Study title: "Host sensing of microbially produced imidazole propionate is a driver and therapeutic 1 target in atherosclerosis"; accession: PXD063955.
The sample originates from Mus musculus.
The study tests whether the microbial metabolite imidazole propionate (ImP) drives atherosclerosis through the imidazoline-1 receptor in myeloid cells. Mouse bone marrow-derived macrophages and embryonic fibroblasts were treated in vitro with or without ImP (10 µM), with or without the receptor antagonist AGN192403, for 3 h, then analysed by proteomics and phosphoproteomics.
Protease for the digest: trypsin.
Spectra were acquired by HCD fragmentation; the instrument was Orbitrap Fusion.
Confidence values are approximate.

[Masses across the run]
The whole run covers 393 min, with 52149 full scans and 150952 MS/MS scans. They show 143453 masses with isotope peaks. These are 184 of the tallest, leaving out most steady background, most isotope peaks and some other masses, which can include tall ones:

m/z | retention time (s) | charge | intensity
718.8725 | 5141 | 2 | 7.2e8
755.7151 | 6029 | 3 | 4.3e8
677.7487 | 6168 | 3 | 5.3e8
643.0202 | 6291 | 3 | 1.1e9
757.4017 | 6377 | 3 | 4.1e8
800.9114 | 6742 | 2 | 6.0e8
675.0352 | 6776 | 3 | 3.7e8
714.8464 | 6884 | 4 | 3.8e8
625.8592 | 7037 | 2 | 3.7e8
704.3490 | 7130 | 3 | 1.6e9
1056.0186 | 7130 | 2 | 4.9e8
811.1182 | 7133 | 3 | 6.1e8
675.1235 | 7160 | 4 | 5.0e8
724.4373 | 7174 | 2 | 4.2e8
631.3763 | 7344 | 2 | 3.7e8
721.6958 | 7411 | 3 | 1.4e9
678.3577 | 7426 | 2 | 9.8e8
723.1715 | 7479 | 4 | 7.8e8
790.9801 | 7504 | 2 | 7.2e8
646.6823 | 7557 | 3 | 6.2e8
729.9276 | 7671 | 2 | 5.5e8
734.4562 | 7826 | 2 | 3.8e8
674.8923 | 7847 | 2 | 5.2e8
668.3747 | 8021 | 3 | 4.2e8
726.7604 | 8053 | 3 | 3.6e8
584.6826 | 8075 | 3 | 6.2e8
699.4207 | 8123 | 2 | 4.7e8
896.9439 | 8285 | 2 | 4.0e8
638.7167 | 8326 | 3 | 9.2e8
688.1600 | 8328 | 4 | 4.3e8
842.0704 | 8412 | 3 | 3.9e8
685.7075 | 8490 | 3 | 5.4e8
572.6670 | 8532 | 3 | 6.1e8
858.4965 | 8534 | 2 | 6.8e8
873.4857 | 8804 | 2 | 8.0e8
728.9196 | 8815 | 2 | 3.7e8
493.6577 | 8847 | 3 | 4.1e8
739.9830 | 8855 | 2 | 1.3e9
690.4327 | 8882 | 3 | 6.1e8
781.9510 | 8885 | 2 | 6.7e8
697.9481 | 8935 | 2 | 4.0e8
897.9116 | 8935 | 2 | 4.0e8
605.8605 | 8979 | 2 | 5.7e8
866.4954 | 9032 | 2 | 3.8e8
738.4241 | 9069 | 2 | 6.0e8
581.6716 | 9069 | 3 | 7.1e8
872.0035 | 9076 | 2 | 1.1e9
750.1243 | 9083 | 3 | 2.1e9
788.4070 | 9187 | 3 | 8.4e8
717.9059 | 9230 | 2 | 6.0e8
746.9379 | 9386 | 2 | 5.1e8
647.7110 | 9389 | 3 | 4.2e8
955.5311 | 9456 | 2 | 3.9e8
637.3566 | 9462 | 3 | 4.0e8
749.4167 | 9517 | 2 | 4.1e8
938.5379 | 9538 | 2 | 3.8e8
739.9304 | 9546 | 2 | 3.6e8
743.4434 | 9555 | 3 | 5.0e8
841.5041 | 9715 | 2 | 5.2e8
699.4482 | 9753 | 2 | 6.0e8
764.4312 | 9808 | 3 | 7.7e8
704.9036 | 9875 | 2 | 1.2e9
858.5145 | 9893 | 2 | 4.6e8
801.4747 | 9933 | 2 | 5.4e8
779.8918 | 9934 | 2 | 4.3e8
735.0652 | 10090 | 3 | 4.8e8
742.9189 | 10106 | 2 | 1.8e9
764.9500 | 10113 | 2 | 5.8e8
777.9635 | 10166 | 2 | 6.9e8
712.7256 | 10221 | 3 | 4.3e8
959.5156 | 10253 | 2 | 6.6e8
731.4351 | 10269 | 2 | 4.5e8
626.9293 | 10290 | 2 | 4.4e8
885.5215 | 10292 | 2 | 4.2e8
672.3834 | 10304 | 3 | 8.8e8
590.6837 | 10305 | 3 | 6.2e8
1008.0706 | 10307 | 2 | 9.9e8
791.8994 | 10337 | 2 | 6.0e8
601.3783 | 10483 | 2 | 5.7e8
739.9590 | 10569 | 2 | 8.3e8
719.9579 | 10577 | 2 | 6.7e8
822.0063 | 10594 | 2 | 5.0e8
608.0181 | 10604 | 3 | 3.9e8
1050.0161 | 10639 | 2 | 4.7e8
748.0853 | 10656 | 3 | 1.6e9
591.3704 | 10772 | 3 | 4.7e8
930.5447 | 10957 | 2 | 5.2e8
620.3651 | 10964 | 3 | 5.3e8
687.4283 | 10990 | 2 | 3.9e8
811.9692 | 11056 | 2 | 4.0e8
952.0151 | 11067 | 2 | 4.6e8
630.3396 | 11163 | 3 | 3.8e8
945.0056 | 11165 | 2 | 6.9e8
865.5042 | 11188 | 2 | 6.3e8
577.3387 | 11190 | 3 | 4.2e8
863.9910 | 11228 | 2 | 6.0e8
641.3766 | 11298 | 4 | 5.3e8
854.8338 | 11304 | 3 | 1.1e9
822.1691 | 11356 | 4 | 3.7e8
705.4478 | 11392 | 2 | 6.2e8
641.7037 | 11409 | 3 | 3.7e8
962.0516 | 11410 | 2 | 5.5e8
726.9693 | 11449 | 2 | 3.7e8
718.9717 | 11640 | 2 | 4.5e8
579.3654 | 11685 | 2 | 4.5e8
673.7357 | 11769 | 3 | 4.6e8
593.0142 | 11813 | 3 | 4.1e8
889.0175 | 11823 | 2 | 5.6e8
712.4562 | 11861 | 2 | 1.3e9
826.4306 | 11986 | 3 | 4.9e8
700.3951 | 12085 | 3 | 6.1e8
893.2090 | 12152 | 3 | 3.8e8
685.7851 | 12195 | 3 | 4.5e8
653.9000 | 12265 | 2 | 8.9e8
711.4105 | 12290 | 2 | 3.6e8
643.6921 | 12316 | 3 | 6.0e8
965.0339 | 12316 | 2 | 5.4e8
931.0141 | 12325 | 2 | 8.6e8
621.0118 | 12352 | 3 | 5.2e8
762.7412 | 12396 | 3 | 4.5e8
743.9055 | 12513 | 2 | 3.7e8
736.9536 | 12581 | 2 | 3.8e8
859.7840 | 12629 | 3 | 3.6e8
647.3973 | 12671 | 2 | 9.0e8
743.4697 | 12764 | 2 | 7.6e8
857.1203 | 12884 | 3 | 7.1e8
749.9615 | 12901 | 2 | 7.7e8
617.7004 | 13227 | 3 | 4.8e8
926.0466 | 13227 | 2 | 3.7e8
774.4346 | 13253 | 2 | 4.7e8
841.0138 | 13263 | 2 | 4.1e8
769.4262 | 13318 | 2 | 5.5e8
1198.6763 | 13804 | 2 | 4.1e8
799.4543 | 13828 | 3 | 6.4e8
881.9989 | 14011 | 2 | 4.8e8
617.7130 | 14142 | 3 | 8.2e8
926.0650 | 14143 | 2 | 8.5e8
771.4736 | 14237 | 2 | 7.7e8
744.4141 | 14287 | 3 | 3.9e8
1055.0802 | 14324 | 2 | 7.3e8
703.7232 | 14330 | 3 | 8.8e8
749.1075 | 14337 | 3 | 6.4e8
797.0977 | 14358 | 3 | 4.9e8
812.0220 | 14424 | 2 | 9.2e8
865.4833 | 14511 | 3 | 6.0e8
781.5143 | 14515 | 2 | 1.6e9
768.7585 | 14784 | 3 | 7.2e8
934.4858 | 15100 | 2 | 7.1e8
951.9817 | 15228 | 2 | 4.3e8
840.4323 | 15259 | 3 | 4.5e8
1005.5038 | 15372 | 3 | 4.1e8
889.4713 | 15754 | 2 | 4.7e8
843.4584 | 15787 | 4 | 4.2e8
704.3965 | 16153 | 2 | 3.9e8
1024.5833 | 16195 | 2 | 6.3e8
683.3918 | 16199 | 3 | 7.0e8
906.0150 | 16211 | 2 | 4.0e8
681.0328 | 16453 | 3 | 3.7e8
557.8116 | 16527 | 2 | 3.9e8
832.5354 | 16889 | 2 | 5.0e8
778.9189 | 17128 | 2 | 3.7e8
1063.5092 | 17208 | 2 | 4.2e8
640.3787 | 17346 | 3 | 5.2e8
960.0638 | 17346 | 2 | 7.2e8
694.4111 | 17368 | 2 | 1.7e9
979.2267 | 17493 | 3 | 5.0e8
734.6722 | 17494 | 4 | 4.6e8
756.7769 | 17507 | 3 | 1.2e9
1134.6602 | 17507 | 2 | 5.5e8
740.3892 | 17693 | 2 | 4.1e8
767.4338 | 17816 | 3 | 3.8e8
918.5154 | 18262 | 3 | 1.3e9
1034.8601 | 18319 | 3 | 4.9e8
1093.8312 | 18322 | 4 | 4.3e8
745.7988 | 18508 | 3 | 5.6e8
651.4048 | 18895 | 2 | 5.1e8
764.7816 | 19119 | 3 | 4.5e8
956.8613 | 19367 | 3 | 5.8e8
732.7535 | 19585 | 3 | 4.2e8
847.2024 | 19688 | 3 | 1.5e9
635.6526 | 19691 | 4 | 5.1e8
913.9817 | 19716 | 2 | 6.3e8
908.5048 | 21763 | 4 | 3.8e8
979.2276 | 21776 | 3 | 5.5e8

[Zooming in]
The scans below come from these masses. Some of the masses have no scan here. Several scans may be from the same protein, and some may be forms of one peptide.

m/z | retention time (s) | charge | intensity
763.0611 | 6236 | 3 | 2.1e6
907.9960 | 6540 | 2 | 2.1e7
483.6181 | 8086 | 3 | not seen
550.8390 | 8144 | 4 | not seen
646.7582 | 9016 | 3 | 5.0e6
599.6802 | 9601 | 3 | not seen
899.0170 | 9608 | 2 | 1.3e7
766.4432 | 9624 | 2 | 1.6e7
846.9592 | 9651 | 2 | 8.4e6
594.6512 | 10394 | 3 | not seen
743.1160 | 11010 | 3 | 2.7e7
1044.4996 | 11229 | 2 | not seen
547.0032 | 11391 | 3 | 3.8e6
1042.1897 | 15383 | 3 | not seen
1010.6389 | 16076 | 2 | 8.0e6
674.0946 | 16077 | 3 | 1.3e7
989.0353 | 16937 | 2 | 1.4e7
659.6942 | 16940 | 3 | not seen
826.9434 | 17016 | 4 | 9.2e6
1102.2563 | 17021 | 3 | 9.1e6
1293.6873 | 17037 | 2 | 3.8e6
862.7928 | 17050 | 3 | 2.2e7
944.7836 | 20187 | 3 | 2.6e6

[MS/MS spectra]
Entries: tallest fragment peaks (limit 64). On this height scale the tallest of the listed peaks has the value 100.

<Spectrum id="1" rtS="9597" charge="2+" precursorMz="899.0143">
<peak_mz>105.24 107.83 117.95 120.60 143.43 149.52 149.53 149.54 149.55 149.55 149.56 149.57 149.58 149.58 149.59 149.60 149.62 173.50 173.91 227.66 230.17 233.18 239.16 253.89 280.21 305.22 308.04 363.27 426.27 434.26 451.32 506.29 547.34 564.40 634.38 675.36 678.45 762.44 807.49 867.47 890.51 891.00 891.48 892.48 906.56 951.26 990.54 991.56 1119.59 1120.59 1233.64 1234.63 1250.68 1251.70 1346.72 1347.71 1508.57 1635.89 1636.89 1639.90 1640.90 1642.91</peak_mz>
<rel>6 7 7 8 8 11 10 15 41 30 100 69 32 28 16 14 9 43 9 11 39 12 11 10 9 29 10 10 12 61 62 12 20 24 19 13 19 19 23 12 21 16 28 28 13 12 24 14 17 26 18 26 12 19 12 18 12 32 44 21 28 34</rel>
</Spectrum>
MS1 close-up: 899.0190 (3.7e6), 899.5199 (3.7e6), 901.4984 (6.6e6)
Leading candidate: (tmtpro)-ELSQEVENLK(tmtpro), very strong
Explained peaks: 305.22 (intact tag), 434.26 (b1), 451.32 (y1), 547.34 (b2), 564.40 (y2), 634.38 (b3), 678.45 (y3), 762.44 (b4), 807.49 (y4), 890.51 (precursor-NH3++), 891.48 (b5), 892.48 (b5 13C), 906.56 (y5), 990.54 (b6), 1119.59 (b7), 1233.64 (b8), 1234.63 (b8 13C), 1250.68 (y8), 1251.70 (y8 13C), 1346.72 (b9)

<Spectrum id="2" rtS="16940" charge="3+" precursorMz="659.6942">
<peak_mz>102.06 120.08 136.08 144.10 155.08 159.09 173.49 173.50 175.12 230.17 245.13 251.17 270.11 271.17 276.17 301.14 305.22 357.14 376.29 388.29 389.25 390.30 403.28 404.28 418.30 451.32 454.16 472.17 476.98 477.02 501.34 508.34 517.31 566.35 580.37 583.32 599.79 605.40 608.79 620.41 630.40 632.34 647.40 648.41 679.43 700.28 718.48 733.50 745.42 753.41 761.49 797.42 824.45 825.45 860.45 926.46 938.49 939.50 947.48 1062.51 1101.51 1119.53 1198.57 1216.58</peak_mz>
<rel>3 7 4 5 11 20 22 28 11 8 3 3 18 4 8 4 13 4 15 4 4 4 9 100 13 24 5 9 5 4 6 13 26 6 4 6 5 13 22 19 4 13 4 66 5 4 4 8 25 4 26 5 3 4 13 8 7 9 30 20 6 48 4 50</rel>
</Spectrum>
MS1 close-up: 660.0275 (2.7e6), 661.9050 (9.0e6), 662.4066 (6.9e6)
Leading candidate: (tmtpro)-VPFLPGDSDLDQLTR, very strong
Explained peaks: 120.08 (Imm-F), 155.08 (int. PG), 175.12 (y1), 245.13 (int. PF), 270.11 (int. PGD), 276.17 (y2), 305.22 (intact tag), 357.14 (int. PGDS), 376.29 (a1), 389.25 (y3), 404.28 (b1), 472.17 (int. PGDSD), 501.34 (b2), 517.31 (y4), 599.79 (y11-H2O++), 608.79 (y11++), 620.41 (a3), 630.40 (b3-H2O), 632.34 (y5), 648.41 (b3), 733.50 (a4), 745.42 (y6), 761.49 (b4), 860.45 (y7), 947.48 (y8), 1062.51 (y9), 1101.51 (y10-H2O), 1119.53 (y10), 1198.57 (y11-H2O), 1216.58 (y11)
Another precursor seems to contribute: (tmtpro)-YGDLANWMIPGK(tmtpro), charge 3, m/z 658.37; its peaks: 451.32 (y1), 508.34 (y2), 605.40 (y3), 718.48 (y4), 753.41 (b4), 824.45 (b5), 938.49 (b6)

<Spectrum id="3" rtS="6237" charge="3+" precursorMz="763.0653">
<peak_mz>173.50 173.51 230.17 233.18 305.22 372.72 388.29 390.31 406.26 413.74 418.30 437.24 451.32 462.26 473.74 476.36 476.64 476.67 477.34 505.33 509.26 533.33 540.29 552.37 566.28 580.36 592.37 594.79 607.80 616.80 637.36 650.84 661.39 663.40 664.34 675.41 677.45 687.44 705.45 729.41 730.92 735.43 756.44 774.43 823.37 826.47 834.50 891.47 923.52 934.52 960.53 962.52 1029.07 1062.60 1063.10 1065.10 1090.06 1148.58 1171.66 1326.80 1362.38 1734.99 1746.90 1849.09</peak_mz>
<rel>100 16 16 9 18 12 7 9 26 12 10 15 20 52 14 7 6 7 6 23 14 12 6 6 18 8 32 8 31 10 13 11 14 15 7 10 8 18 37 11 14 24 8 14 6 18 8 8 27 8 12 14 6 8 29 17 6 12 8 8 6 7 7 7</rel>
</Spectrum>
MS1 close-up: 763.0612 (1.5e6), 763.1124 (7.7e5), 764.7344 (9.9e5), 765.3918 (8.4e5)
Leading candidate: (tmtpro)-EVQTEAADSEPPDYK(tmtpro), strong
Explained peaks: 305.22 (intact tag), 406.26 (a1), 413.74 (y4++), 451.32 (y1), 462.26 (y5++), 505.33 (a2), 533.33 (b2), 661.39 (b3), 729.41 (y3), 826.47 (y4), 891.47 (b5), 923.52 (y5), 934.52 (a6), 962.52 (b6), 1148.58 (b8)

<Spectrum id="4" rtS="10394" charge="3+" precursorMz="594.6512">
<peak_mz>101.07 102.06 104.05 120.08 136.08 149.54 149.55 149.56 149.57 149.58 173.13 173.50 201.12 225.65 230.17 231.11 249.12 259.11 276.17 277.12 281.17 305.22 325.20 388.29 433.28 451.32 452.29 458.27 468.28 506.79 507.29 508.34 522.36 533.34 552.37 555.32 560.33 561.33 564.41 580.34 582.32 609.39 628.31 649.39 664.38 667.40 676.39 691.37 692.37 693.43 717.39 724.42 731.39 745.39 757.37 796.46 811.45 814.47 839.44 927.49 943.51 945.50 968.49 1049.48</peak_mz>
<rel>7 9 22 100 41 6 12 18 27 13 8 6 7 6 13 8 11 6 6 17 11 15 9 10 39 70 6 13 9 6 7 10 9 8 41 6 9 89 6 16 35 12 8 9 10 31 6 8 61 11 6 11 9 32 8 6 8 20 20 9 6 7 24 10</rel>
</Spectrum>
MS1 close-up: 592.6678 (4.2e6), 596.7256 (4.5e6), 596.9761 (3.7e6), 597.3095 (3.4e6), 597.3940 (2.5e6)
Leading candidate: (tmtpro)-QQMFEFDTK(tmtpro), very strong
Explained peaks: 101.07 (Imm-Q), 102.06 (Imm-E), 104.05 (Imm-M), 120.08 (Imm-F), 249.12 (int. FE-CO), 259.11 (int. FE-H2O), 277.12 (int. FE), 305.22 (intact tag), 325.20 (y3-H2O++), 433.28 (b1), 451.32 (y1), 533.34 (a2), 552.37 (y2), 561.33 (b2), 649.39 (y3-H2O), 664.38 (a3), 667.40 (y3), 692.37 (b3), 796.46 (y4-H2O), 811.45 (a4), 814.47 (y4), 839.44 (b4), 943.51 (y5), 968.49 (b5)

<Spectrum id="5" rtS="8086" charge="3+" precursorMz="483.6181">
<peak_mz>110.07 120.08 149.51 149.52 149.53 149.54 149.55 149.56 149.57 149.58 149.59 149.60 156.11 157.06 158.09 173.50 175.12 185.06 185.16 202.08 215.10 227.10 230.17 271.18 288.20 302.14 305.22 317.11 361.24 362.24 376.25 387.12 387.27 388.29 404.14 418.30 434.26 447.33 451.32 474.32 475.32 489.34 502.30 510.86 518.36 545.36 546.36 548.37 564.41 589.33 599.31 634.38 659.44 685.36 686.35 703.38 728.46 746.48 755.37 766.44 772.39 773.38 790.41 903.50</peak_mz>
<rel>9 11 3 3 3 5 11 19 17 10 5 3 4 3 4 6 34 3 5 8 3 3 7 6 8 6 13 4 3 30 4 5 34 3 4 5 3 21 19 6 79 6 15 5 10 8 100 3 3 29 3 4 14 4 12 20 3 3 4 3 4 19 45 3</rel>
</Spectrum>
Leading candidate: (tmtpro)-GLALSNSDVIR, very strong
Explained peaks: 158.09 (y1-NH3), 175.12 (y1), 202.08 (int. SN), 215.10 (int. DV), 271.18 (y2-NH3), 288.20 (y2), 302.14 (int. SDV), 305.22 (intact tag), 317.11 (int. NSD), 362.24 (b1), 387.27 (y3), 404.14 (int. SNSD), 447.33 (a2), 475.32 (b2), 502.30 (y4), 518.36 (a3), 546.36 (b3), 589.33 (y5), 659.44 (b4), 685.36 (y6-H2O), 686.35 (y6-NH3), 703.38 (y6), 728.46 (b5-H2O), 746.48 (b5), 772.39 (y7-H2O), 773.38 (y7-NH3), 790.41 (y7), 903.50 (y8)

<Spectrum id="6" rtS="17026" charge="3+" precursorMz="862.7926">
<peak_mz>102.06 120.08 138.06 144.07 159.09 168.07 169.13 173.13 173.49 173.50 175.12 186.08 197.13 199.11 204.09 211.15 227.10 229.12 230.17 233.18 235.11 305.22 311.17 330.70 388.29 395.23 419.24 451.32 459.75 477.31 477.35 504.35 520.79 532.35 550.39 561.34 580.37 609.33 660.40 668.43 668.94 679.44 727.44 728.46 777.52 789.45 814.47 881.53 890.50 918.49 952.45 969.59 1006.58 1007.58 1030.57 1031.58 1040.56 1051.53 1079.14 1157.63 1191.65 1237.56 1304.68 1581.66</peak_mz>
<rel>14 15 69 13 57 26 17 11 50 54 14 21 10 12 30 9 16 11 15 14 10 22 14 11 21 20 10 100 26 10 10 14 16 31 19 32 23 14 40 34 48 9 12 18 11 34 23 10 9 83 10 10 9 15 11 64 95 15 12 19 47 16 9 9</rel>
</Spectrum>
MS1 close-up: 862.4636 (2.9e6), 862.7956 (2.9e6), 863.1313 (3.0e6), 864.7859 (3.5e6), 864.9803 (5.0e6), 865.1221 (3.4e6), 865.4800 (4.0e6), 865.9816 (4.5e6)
Leading candidate: (tmtpro)-GAQVEEIWSLEPESFEK(tmtpro), very strong
Explained peaks: 102.06 (Imm-E), 120.08 (Imm-F), 159.09 (Imm-W), 305.22 (intact tag), 451.32 (y1), 520.79 (y6++), 561.34 (b3), 580.37 (y2), 660.40 (b4), 727.44 (y3), 789.45 (b5), 814.47 (y4), 890.50 (a6), 918.49 (b6), 1031.58 (b7), 1040.56 (y6)

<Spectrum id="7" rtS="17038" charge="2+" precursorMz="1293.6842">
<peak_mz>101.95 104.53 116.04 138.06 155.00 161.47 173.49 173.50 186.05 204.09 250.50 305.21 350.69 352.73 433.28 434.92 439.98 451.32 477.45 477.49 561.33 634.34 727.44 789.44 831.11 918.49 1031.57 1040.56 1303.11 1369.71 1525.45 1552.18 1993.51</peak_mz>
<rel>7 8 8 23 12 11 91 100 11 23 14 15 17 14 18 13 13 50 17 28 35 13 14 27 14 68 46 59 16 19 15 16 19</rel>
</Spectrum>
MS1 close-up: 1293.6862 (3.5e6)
The same neutral mass as scan 6, at another charge and at about the same time. The peaks in common include that scan's b3, b5, b6, b7, y1, y3 and y6.
Leading candidate: (tmtpro)-GAQVEEIWSLEPESFEK(tmtpro), very strong
Explained peaks: 305.21 (intact tag), 433.28 (b2), 451.32 (y1), 561.33 (b3), 727.44 (y3), 789.44 (b5), 918.49 (b6), 1031.57 (b7), 1040.56 (y6), 1369.71 (y9)

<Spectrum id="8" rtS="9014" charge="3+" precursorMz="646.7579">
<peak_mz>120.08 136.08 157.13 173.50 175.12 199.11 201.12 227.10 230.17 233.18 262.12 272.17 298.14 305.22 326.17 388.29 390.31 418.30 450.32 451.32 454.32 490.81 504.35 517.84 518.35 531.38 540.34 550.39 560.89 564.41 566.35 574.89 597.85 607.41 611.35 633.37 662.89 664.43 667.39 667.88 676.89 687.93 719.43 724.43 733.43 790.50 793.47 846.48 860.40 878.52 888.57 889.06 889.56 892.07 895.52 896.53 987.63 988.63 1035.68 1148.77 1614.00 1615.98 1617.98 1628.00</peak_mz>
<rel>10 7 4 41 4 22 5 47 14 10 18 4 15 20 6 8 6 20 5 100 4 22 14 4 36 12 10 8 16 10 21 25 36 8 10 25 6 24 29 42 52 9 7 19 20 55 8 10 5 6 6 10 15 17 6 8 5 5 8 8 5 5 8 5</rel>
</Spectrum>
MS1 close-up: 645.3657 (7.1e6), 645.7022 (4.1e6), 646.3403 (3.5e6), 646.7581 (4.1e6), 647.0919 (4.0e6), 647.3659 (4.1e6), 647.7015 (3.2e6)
Leading candidate: (tmtpro)-LK(tmtpro)GQIPEIK(tmtpro), very strong
Explained peaks: 305.22 (intact tag), 390.31 (a1), 418.30 (b1), 451.32 (y1), 454.32 (b3++), 518.35 (b4++), 564.41 (y2), 574.89 (b5++), 687.93 (b7++), 790.50 (y4), 1035.68 (b4), 1148.77 (b5)

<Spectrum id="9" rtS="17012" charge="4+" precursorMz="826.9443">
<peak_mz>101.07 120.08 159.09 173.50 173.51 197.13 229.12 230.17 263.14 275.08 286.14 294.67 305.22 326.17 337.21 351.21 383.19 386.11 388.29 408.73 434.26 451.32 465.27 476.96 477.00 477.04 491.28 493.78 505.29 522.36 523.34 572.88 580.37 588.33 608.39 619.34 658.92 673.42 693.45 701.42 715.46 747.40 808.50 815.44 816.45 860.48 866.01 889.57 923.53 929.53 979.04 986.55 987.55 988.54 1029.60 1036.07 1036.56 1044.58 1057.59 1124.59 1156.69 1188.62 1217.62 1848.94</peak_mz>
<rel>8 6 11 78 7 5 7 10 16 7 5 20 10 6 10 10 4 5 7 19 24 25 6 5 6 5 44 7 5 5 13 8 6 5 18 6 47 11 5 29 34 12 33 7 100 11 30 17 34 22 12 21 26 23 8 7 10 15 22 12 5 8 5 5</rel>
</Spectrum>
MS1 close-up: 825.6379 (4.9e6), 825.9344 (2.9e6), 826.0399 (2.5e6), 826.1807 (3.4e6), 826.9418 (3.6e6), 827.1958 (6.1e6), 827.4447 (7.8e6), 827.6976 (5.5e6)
Leading candidate: (tmtpro)-EGPIDLGAC(cam)NQDDWITAVRPVIEK(tmtpro), very strong
Explained peaks: 101.07 (Imm-Q), 159.09 (Imm-W), 197.13 (int. PV), 229.12 (int. ID), 275.08 (int. C(cam)N), 286.14 (int. DLG), 305.22 (intact tag), 326.17 (int. PID), 383.19 (int. GPID), 434.26 (b1), 451.32 (y1), 491.28 (b2), 523.34 (y6++), 572.88 (y7++), 580.37 (y2), 588.33 (b3), 608.39 (y8++), 658.92 (y9++), 673.42 (a4), 693.45 (y3), 701.42 (b4), 715.46 (y10++), 808.50 (y11++), 816.45 (b5), 866.01 (y12++), 889.57 (y5), 923.53 (y13++), 929.53 (b6), 979.04 (y14-NH3++), 986.55 (b7), 987.55 (y14++), 1029.60 (a8), 1036.07 (y15-NH3++), 1036.56 (y15-NH3++ 13C), 1044.58 (y15++), 1057.59 (b8), 1124.59 (y16++), 1188.62 (y18++), 1217.62 (b9)

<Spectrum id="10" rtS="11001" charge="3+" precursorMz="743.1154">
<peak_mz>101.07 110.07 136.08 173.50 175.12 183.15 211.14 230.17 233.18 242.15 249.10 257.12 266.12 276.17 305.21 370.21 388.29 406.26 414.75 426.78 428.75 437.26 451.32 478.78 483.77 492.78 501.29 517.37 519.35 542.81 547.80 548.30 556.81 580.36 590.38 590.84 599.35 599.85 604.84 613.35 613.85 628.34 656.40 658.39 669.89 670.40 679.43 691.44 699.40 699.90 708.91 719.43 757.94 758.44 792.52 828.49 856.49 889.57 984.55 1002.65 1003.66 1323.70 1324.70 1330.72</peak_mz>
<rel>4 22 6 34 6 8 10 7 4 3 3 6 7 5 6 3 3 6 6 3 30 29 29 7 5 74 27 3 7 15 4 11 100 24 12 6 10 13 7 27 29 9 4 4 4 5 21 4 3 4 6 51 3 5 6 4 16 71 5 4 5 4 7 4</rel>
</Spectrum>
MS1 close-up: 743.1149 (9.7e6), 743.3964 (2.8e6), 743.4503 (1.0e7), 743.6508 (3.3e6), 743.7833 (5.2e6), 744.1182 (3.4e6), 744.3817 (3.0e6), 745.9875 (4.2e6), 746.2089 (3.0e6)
Leading candidate: (tmtpro)-TLAEHQQLIPLVEK(tmtpro), very strong
Explained peaks: 101.07 (Imm-Q), 110.07 (Imm-H), 183.15 (int. IP-CO), 211.14 (int. IP), 242.15 (int. QL), 257.12 (int. QQ), 266.12 (int. HQ), 305.21 (intact tag), 370.21 (int. QQL), 406.26 (b1), 428.75 (b5++), 451.32 (y1), 483.77 (b6-H2O++), 492.78 (b6++), 519.35 (b2), 547.80 (b7-H2O++), 548.30 (b7-NH3++), 556.81 (b7++), 580.36 (y2), 590.38 (b3), 604.84 (b8-NH3++), 613.35 (b8++), 613.85 (b8++ 13C), 669.89 (b9++), 670.40 (b9++ 13C), 679.43 (y3), 691.44 (a4), 719.43 (b4), 792.52 (y4), 828.49 (a5), 856.49 (b5), 889.57 (y5), 984.55 (b6), 1002.65 (y6), 1003.66 (y6 13C)

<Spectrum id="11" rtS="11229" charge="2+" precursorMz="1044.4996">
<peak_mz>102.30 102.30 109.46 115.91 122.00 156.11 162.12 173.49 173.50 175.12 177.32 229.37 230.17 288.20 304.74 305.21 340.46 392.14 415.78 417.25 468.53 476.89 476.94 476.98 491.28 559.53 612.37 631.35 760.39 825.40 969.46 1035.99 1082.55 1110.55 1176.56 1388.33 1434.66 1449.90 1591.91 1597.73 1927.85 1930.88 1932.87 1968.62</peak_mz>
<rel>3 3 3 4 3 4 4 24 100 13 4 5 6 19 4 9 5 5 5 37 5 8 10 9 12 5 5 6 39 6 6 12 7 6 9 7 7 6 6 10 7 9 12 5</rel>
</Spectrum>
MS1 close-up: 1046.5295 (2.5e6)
Leading candidate: (tmtpro)-GEYGNSGIMDEVDELR, very strong
Explained peaks: 175.12 (y1), 288.20 (y2), 305.21 (intact tag), 417.25 (y3), 491.28 (b2), 631.35 (y5), 760.39 (y6), 825.40 (b5), 969.46 (b7), 1035.99 (precursor-NH3++), 1082.55 (b8), 1176.56 (y10), 1434.66 (y13), 1597.73 (y14)

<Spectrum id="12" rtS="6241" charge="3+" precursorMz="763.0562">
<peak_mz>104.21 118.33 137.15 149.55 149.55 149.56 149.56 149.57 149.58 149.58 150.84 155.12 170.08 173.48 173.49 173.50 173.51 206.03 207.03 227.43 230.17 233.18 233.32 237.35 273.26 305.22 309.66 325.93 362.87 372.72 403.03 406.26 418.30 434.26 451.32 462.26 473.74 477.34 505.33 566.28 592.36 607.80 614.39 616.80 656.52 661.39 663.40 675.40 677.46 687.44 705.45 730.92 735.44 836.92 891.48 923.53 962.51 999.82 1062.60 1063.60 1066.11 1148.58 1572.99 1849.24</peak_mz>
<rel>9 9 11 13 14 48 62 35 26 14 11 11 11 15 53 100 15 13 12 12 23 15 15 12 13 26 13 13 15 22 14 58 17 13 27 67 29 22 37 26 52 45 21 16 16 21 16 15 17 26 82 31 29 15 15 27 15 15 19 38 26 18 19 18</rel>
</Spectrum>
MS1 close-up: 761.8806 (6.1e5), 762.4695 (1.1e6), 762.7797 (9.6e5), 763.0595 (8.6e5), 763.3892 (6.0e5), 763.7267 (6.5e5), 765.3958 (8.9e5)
Same precursor as scan 3 and at about the same time. Shared peaks include that scan's b3, b5, b6, b8, y1, y5 and y5++.
Leading candidate: (tmtpro)-EVQTEAADSEPPDYK(tmtpro), very strong
Explained peaks: 305.22 (intact tag), 406.26 (a1), 434.26 (b1), 451.32 (y1), 462.26 (y5++), 505.33 (a2), 614.39 (y2), 661.39 (b3), 891.48 (b5), 923.53 (y5), 962.51 (b6), 1148.58 (b8)

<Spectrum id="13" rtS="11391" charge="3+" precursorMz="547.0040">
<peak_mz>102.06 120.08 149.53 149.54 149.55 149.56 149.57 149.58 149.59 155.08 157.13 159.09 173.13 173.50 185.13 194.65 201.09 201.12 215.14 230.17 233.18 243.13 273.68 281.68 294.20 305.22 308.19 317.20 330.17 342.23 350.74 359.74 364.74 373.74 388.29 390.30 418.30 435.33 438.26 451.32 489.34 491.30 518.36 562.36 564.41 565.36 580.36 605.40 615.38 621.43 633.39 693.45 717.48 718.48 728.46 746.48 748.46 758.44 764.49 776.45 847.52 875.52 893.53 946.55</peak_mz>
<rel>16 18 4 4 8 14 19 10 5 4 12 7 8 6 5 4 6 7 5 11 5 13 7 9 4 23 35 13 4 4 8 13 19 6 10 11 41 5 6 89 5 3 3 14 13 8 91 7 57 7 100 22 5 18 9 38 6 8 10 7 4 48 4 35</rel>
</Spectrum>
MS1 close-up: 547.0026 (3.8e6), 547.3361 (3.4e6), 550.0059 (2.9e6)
Leading candidate: (tmtpro)-LQSLEAIEK(tmtpro), very strong
Explained peaks: 102.06 (Imm-E), 157.13 (int. AI-CO), 173.13 (int. SL-CO), 185.13 (int. AI), 201.09 (int. EA), 201.12 (int. SL), 215.14 (int. LE-CO), 243.13 (int. LE), 281.68 (y2-H2O++), 305.22 (intact tag), 330.17 (int. SLE), 373.74 (y4-H2O++), 390.30 (a1), 418.30 (b1), 438.26 (y5-H2O++), 451.32 (y1), 518.36 (a2), 562.36 (y2-H2O), 580.36 (y2), 605.40 (a3), 615.38 (b3-H2O), 633.39 (b3), 693.45 (y3), 718.48 (a4), 728.46 (b4-H2O), 746.48 (b4), 764.49 (y4), 847.52 (a5), 875.52 (b5), 893.53 (y5), 946.55 (b6)

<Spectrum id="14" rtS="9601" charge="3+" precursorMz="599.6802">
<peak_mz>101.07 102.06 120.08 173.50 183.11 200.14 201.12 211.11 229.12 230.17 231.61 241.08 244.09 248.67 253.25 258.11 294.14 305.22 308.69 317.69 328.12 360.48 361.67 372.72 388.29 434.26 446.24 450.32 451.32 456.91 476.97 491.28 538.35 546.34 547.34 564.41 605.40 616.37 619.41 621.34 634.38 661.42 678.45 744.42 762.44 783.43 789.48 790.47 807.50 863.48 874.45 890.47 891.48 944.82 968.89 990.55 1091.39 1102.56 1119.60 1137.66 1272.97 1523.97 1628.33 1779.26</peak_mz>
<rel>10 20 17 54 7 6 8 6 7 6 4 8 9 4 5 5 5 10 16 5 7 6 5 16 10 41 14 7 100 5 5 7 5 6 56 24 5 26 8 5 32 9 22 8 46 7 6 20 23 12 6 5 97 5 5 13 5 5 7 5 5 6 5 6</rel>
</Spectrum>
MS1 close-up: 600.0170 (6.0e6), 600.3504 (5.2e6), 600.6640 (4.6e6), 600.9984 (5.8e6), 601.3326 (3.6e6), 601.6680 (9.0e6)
Same neutral mass as scan 1, in a different charge state and at about the same time. The peaks in common include scan 1's b4, b5, b6, b7, y1, y2, y3 and y4.
Leading candidate: (tmtpro)-ELSQEVENLK(tmtpro), very strong
Explained peaks: 101.07 (Imm-Q), 102.06 (Imm-E), 183.11 (int. LS-H2O), 201.12 (int. LS), 211.11 (int. EV-H2O), 229.12 (int. EV), 244.09 (int. EN), 258.11 (int. QE), 305.22 (intact tag), 434.26 (b1), 451.32 (y1), 547.34 (b2), 564.41 (y2), 616.37 (b3-H2O), 634.38 (b3), 661.42 (y3-NH3), 678.45 (y3), 744.42 (b4-H2O), 762.44 (b4), 789.48 (y4-H2O), 790.47 (y4-NH3), 807.50 (y4), 863.48 (a5), 874.45 (b5-NH3), 891.48 (b5), 990.55 (b6), 1102.56 (b7-NH3), 1119.60 (b7)

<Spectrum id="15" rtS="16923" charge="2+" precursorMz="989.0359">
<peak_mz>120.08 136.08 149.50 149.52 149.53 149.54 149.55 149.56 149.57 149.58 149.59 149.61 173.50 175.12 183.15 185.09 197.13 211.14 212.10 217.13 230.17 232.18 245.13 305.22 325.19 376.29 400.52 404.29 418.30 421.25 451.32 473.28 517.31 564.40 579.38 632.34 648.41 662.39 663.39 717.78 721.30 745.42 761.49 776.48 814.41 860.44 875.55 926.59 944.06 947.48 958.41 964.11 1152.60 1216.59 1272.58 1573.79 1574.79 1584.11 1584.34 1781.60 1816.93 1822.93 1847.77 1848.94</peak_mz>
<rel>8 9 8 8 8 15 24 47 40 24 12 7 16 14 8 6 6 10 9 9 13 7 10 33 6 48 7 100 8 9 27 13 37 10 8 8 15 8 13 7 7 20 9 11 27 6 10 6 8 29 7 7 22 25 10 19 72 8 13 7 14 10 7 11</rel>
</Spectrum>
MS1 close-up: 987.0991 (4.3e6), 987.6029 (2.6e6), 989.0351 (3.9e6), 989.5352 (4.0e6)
The same neutral mass as scan 2, in a different charge state and at about the same time. Recurring here: that scan's b4, y1, y4, y5, y6, y7, y8 and y11.
Leading candidate: (tmtpro)-VPFLPGDSDLDQLTR, very strong
Explained peaks: 120.08 (Imm-F), 175.12 (y1), 305.22 (intact tag), 376.29 (a1), 404.29 (b1), 517.31 (y4), 632.34 (y5), 648.41 (b3), 745.42 (y6), 761.49 (b4), 860.44 (y7), 947.48 (y8), 1216.59 (y11), 1573.79 (y14)

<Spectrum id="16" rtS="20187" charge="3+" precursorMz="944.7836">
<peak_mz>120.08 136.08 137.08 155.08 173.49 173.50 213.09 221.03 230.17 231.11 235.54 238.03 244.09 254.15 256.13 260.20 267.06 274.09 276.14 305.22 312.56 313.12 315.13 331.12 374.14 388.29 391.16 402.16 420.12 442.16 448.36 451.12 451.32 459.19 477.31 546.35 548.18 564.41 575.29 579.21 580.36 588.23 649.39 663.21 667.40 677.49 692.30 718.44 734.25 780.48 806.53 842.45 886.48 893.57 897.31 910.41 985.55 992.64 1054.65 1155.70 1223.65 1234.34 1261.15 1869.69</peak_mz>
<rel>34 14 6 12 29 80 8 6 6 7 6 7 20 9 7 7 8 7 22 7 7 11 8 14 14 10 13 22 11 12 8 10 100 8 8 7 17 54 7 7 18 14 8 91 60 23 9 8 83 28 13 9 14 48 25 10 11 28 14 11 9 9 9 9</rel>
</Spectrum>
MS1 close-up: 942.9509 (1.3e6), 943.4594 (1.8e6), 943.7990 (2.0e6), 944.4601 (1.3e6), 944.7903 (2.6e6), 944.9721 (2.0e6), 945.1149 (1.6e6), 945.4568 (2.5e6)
Leading candidate: (ac)-SSNAGEWC(cam)LM(ox)ESDPGVFTELIK(tmtpro), strong
Explained peaks: 120.08 (Imm-F), 254.15 (int. PGV), 305.22 (intact tag), 313.12 (b3-H2O), 331.12 (b3), 402.16 (b4), 442.16 (b5-NH3), 451.32 (y1), 459.19 (b5), 564.41 (y2), 588.23 (b6), 677.49 (y3), 806.53 (y4), 1054.65 (y6)

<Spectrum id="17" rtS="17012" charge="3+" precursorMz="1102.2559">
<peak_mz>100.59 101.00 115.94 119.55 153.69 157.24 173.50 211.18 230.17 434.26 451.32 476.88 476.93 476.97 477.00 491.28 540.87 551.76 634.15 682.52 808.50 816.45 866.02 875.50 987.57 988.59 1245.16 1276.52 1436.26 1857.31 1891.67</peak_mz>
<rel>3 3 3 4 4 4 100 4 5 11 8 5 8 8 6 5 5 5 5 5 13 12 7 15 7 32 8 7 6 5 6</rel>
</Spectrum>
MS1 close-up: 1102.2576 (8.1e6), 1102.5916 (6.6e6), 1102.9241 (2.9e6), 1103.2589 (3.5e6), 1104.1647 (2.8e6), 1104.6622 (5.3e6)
Same neutral mass as scan 9, at another charge and at about the same time. The peaks in common include that scan's b1, b2, b5, y1, y11++, y12++ and y14++.
Leading candidate: (tmtpro)-EGPIDLGAC(cam)NQDDWITAVRPVIEK(tmtpro), strong
Explained peaks: 434.26 (b1), 451.32 (y1), 491.28 (b2), 808.50 (y11++), 816.45 (b5), 866.02 (y12++), 987.57 (y14++), 1245.16 (y19++), 1436.26 (y23++)

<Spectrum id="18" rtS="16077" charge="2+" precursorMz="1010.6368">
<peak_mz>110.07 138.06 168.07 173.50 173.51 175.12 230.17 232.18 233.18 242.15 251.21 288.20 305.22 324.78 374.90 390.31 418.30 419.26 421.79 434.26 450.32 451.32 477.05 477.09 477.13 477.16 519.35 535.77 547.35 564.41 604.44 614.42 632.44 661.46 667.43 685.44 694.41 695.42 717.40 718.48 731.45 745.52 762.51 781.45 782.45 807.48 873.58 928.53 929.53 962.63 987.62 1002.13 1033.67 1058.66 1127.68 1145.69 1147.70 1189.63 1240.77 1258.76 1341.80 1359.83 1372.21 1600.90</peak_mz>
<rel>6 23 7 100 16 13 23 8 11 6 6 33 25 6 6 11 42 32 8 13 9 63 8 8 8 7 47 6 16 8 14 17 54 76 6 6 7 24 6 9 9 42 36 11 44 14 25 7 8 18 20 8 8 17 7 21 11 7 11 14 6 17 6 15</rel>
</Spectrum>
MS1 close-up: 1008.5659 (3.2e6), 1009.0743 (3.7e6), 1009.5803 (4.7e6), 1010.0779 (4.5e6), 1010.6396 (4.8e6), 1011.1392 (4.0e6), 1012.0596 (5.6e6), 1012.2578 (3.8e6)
Leading candidate: (tmtpro)-ITILQNASITPIK(tmtpro), very strong
Explained peaks: 242.15 (int. LQ), 305.22 (intact tag), 390.31 (a1), 418.30 (b1), 451.32 (y1), 519.35 (b2), 564.41 (y2), 604.44 (a3), 614.42 (b3-H2O), 632.44 (b3), 661.46 (y3), 745.52 (b4), 762.51 (y4), 873.58 (b5), 962.63 (y6), 987.62 (b6), 1002.13 (precursor-NH3++), 1033.67 (y7), 1058.66 (b7), 1127.68 (b8-H2O), 1145.69 (b8), 1147.70 (y8), 1240.77 (b9-H2O), 1341.80 (b10-H2O), 1359.83 (b10)

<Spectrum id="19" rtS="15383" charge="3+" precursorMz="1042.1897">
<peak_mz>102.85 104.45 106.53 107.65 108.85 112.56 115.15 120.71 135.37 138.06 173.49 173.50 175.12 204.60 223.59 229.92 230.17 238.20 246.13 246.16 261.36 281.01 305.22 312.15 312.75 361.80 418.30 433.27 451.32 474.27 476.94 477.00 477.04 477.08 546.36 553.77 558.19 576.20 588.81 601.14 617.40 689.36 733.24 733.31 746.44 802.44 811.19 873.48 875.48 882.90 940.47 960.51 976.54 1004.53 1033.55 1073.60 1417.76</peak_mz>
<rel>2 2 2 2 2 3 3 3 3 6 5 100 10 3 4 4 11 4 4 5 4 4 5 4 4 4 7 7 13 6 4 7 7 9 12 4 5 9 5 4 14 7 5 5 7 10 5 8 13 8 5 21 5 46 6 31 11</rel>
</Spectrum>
Leading candidate: (tmtpro)-QLAEEEPM(ox)DTDQGSTVLSAIQSEVAR, strong
Explained peaks: 175.12 (y1), 246.16 (y2), 305.22 (intact tag), 433.27 (b1), 474.27 (y4), 546.36 (b2), 576.20 (int. PM(ox)DTD), 617.40 (b3), 689.36 (y6), 746.44 (b4), 802.44 (y7), 873.48 (y8), 875.48 (b5), 960.51 (y9), 1004.53 (b6), 1073.60 (y10)

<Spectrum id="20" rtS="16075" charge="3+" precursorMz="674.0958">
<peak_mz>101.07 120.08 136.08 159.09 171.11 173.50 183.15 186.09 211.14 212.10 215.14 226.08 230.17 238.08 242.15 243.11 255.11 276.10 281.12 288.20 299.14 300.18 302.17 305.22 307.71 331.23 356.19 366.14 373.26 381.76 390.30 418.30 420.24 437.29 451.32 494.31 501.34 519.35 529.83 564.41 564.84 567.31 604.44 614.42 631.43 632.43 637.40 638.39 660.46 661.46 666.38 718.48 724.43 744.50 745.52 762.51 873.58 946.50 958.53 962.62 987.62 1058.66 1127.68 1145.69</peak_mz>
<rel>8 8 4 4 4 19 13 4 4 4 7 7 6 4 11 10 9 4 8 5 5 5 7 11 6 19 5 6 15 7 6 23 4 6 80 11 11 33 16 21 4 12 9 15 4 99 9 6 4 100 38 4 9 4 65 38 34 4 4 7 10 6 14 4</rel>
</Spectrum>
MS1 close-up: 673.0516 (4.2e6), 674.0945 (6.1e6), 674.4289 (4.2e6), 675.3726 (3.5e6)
Same neutral mass as scan 18, at another charge and at about the same time. The peaks in common include that scan's b6, b7, b8, y1, y2, y3, y4 and y6.
Leading candidate: (tmtpro)-ITILQNASITPIK(tmtpro), very strong
Explained peaks: 101.07 (Imm-Q), 183.15 (int. PI-CO), 186.09 (int. NA), 211.14 (int. PI), 215.14 (int. TI), 242.15 (int. LQ), 243.11 (int. QN), 302.17 (int. SIT), 305.22 (intact tag), 331.23 (y3++), 356.19 (int. LQN), 381.76 (y4++), 390.30 (a1), 418.30 (b1), 451.32 (y1), 501.34 (b2-H2O), 519.35 (b2), 564.41 (y2), 604.44 (a3), 614.42 (b3-H2O), 632.43 (b3), 638.39 (y9++), 661.46 (y3), 744.50 (y4-H2O), 745.52 (b4), 762.51 (y4), 873.58 (b5), 962.62 (y6), 987.62 (b6), 1058.66 (b7), 1127.68 (b8-H2O), 1145.69 (b8)

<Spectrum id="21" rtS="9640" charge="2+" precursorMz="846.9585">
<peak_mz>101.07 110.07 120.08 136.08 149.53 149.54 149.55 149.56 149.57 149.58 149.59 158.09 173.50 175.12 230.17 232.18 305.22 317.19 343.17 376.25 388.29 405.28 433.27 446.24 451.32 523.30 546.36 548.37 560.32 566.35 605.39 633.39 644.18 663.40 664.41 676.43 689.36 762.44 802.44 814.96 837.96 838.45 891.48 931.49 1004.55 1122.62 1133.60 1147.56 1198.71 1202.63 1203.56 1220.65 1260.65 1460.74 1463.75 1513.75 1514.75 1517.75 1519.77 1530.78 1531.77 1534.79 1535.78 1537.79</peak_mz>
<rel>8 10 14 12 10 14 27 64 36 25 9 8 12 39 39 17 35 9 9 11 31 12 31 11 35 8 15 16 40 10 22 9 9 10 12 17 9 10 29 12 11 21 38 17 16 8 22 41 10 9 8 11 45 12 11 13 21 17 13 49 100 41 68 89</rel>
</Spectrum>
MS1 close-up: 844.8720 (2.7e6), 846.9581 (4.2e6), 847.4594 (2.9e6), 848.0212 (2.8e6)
Leading candidate: (tmtpro)-QLSEELESLNAR, very strong
Explained peaks: 101.07 (Imm-Q), 158.09 (y1-NH3), 175.12 (y1), 305.22 (intact tag), 343.17 (y3-NH3), 405.28 (a1), 433.27 (b1), 546.36 (b2), 560.32 (y5), 605.39 (a3), 633.39 (b3), 689.36 (y6), 762.44 (b4), 802.44 (y7), 837.96 (precursor-H2O++), 838.45 (precursor-NH3++), 891.48 (b5), 931.49 (y8), 1004.55 (b6), 1133.60 (b7), 1147.56 (y10), 1202.63 (b8-H2O), 1260.65 (y11)

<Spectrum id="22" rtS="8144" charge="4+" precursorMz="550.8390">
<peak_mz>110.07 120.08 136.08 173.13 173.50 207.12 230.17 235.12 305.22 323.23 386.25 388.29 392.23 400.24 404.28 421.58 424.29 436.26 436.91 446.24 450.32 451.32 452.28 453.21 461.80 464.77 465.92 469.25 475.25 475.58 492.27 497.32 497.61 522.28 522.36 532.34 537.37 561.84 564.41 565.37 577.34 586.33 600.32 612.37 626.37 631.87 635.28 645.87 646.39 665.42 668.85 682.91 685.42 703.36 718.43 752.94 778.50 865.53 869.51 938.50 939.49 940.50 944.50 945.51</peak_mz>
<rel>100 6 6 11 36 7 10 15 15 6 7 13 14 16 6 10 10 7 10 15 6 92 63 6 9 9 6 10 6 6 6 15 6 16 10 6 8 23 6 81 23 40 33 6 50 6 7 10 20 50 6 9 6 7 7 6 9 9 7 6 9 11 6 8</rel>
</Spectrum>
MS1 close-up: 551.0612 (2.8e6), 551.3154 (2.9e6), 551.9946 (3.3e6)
Leading candidate: (tmtpro)-K(tmtpro)ANAEELASNLK(tmtpro), strong
Explained peaks: 305.22 (intact tag), 451.32 (y1), 461.80 (b3++), 497.32 (b4++), 561.84 (b5++), 564.41 (y2), 626.37 (b6++), 682.91 (b7++), 718.43 (b8++), 752.94 (b9-H2O++)

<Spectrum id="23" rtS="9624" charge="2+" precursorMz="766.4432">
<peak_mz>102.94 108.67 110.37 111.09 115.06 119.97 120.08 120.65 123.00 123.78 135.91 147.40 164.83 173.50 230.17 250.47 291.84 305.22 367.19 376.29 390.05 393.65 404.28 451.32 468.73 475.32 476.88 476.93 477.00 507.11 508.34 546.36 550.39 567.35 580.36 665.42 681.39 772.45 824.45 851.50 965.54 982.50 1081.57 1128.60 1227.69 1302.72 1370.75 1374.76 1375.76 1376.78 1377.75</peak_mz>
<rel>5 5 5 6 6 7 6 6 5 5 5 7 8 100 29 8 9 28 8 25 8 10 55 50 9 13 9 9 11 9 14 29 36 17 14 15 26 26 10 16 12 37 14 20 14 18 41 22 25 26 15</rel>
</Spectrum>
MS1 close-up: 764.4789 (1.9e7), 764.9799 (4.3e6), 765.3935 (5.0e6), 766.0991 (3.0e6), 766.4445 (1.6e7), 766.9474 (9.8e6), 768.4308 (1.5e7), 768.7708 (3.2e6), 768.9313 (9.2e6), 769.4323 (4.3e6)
Leading candidate: (tmtpro)-VYNWDVK(tmtpro), very strong
Explained peaks: 305.22 (intact tag), 376.29 (a1), 404.28 (b1), 451.32 (y1), 550.39 (y2), 567.35 (b2), 665.42 (y3), 681.39 (b3), 851.50 (y4), 965.54 (y5), 982.50 (b5), 1081.57 (b6), 1128.60 (y6)

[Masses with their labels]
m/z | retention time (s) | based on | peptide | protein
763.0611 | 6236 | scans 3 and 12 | (tmtpro)-EVQTEAADSEPPDYK(tmtpro) | Filip1l
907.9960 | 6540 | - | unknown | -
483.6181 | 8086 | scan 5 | (tmtpro)-GLALSNSDVIR | Uchl5
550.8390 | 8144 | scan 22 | (tmtpro)-K(tmtpro)ANAEELASNLK(tmtpro) | Ddx42
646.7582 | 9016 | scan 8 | (tmtpro)-LK(tmtpro)GQIPEIK(tmtpro) | Vbp1
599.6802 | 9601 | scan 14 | (tmtpro)-ELSQEVENLK(tmtpro) | Filip1l
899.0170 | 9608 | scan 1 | (tmtpro)-ELSQEVENLK(tmtpro) | Filip1l
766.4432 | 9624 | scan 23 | (tmtpro)-VYNWDVK(tmtpro) | Vbp1
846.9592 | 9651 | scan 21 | (tmtpro)-QLSEELESLNAR | Filip1l
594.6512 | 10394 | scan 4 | (tmtpro)-QQMFEFDTK(tmtpro) | Uchl5
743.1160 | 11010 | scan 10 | (tmtpro)-TLAEHQQLIPLVEK(tmtpro) | Uchl5
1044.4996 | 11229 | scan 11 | (tmtpro)-GEYGNSGIMDEVDELR | Filip1l
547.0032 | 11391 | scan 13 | (tmtpro)-LQSLEAIEK(tmtpro) | Filip1l
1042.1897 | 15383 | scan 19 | (tmtpro)-QLAEEEPM(ox)DTDQGSTVLSAIQSEVAR | Uchl5
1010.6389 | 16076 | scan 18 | (tmtpro)-ITILQNASITPIK(tmtpro) | Filip1l
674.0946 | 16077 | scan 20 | (tmtpro)-ITILQNASITPIK(tmtpro) | Filip1l
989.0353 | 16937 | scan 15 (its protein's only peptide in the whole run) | (tmtpro)-VPFLPGDSDLDQLTR | Cdk7 (rests on one peptide)
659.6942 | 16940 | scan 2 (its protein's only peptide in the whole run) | (tmtpro)-VPFLPGDSDLDQLTR | Cdk7 (rests on one peptide)
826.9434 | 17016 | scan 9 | (tmtpro)-EGPIDLGAC(cam)NQDDWITAVRPVIEK(tmtpro) | Uchl5
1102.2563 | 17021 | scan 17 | (tmtpro)-EGPIDLGAC(cam)NQDDWITAVRPVIEK(tmtpro) | Uchl5
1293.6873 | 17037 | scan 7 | (tmtpro)-GAQVEEIWSLEPESFEK(tmtpro) | Uchl5
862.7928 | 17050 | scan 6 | (tmtpro)-GAQVEEIWSLEPESFEK(tmtpro) | Uchl5
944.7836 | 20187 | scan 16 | (ac)-SSNAGEWC(cam)LM(ox)ESDPGVFTELIK(tmtpro) | Uchl5

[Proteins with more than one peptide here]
- Scans 1, 3, 11, 12, 13, 14, 18, 20 and 21: 6 peptides of Filamin A-interacting protein 1-like (Filip1l, Q6P6L0). These scans cover residues 359-374, 455-466, 590-598, 625-634, 797-811 and 944-956 of its 1131 residues.
- Scans 4, 5, 6, 7, 9, 10, 16, 17 and 19: 7 peptides of Ubiquitin carboxyl-terminal hydrolase isozyme L5 (Uchl5, Q9WUP7). These scans cover residues 2-23, 29-45, 127-137, 146-154, 183-206, 241-266 and 302-315 of its 329 residues.
- Scans 8 and 23: 2 peptides of Prefoldin subunit 3 (Vbp1, P61759). These scans cover residues 73-81 and 178-184 of its 196 residues.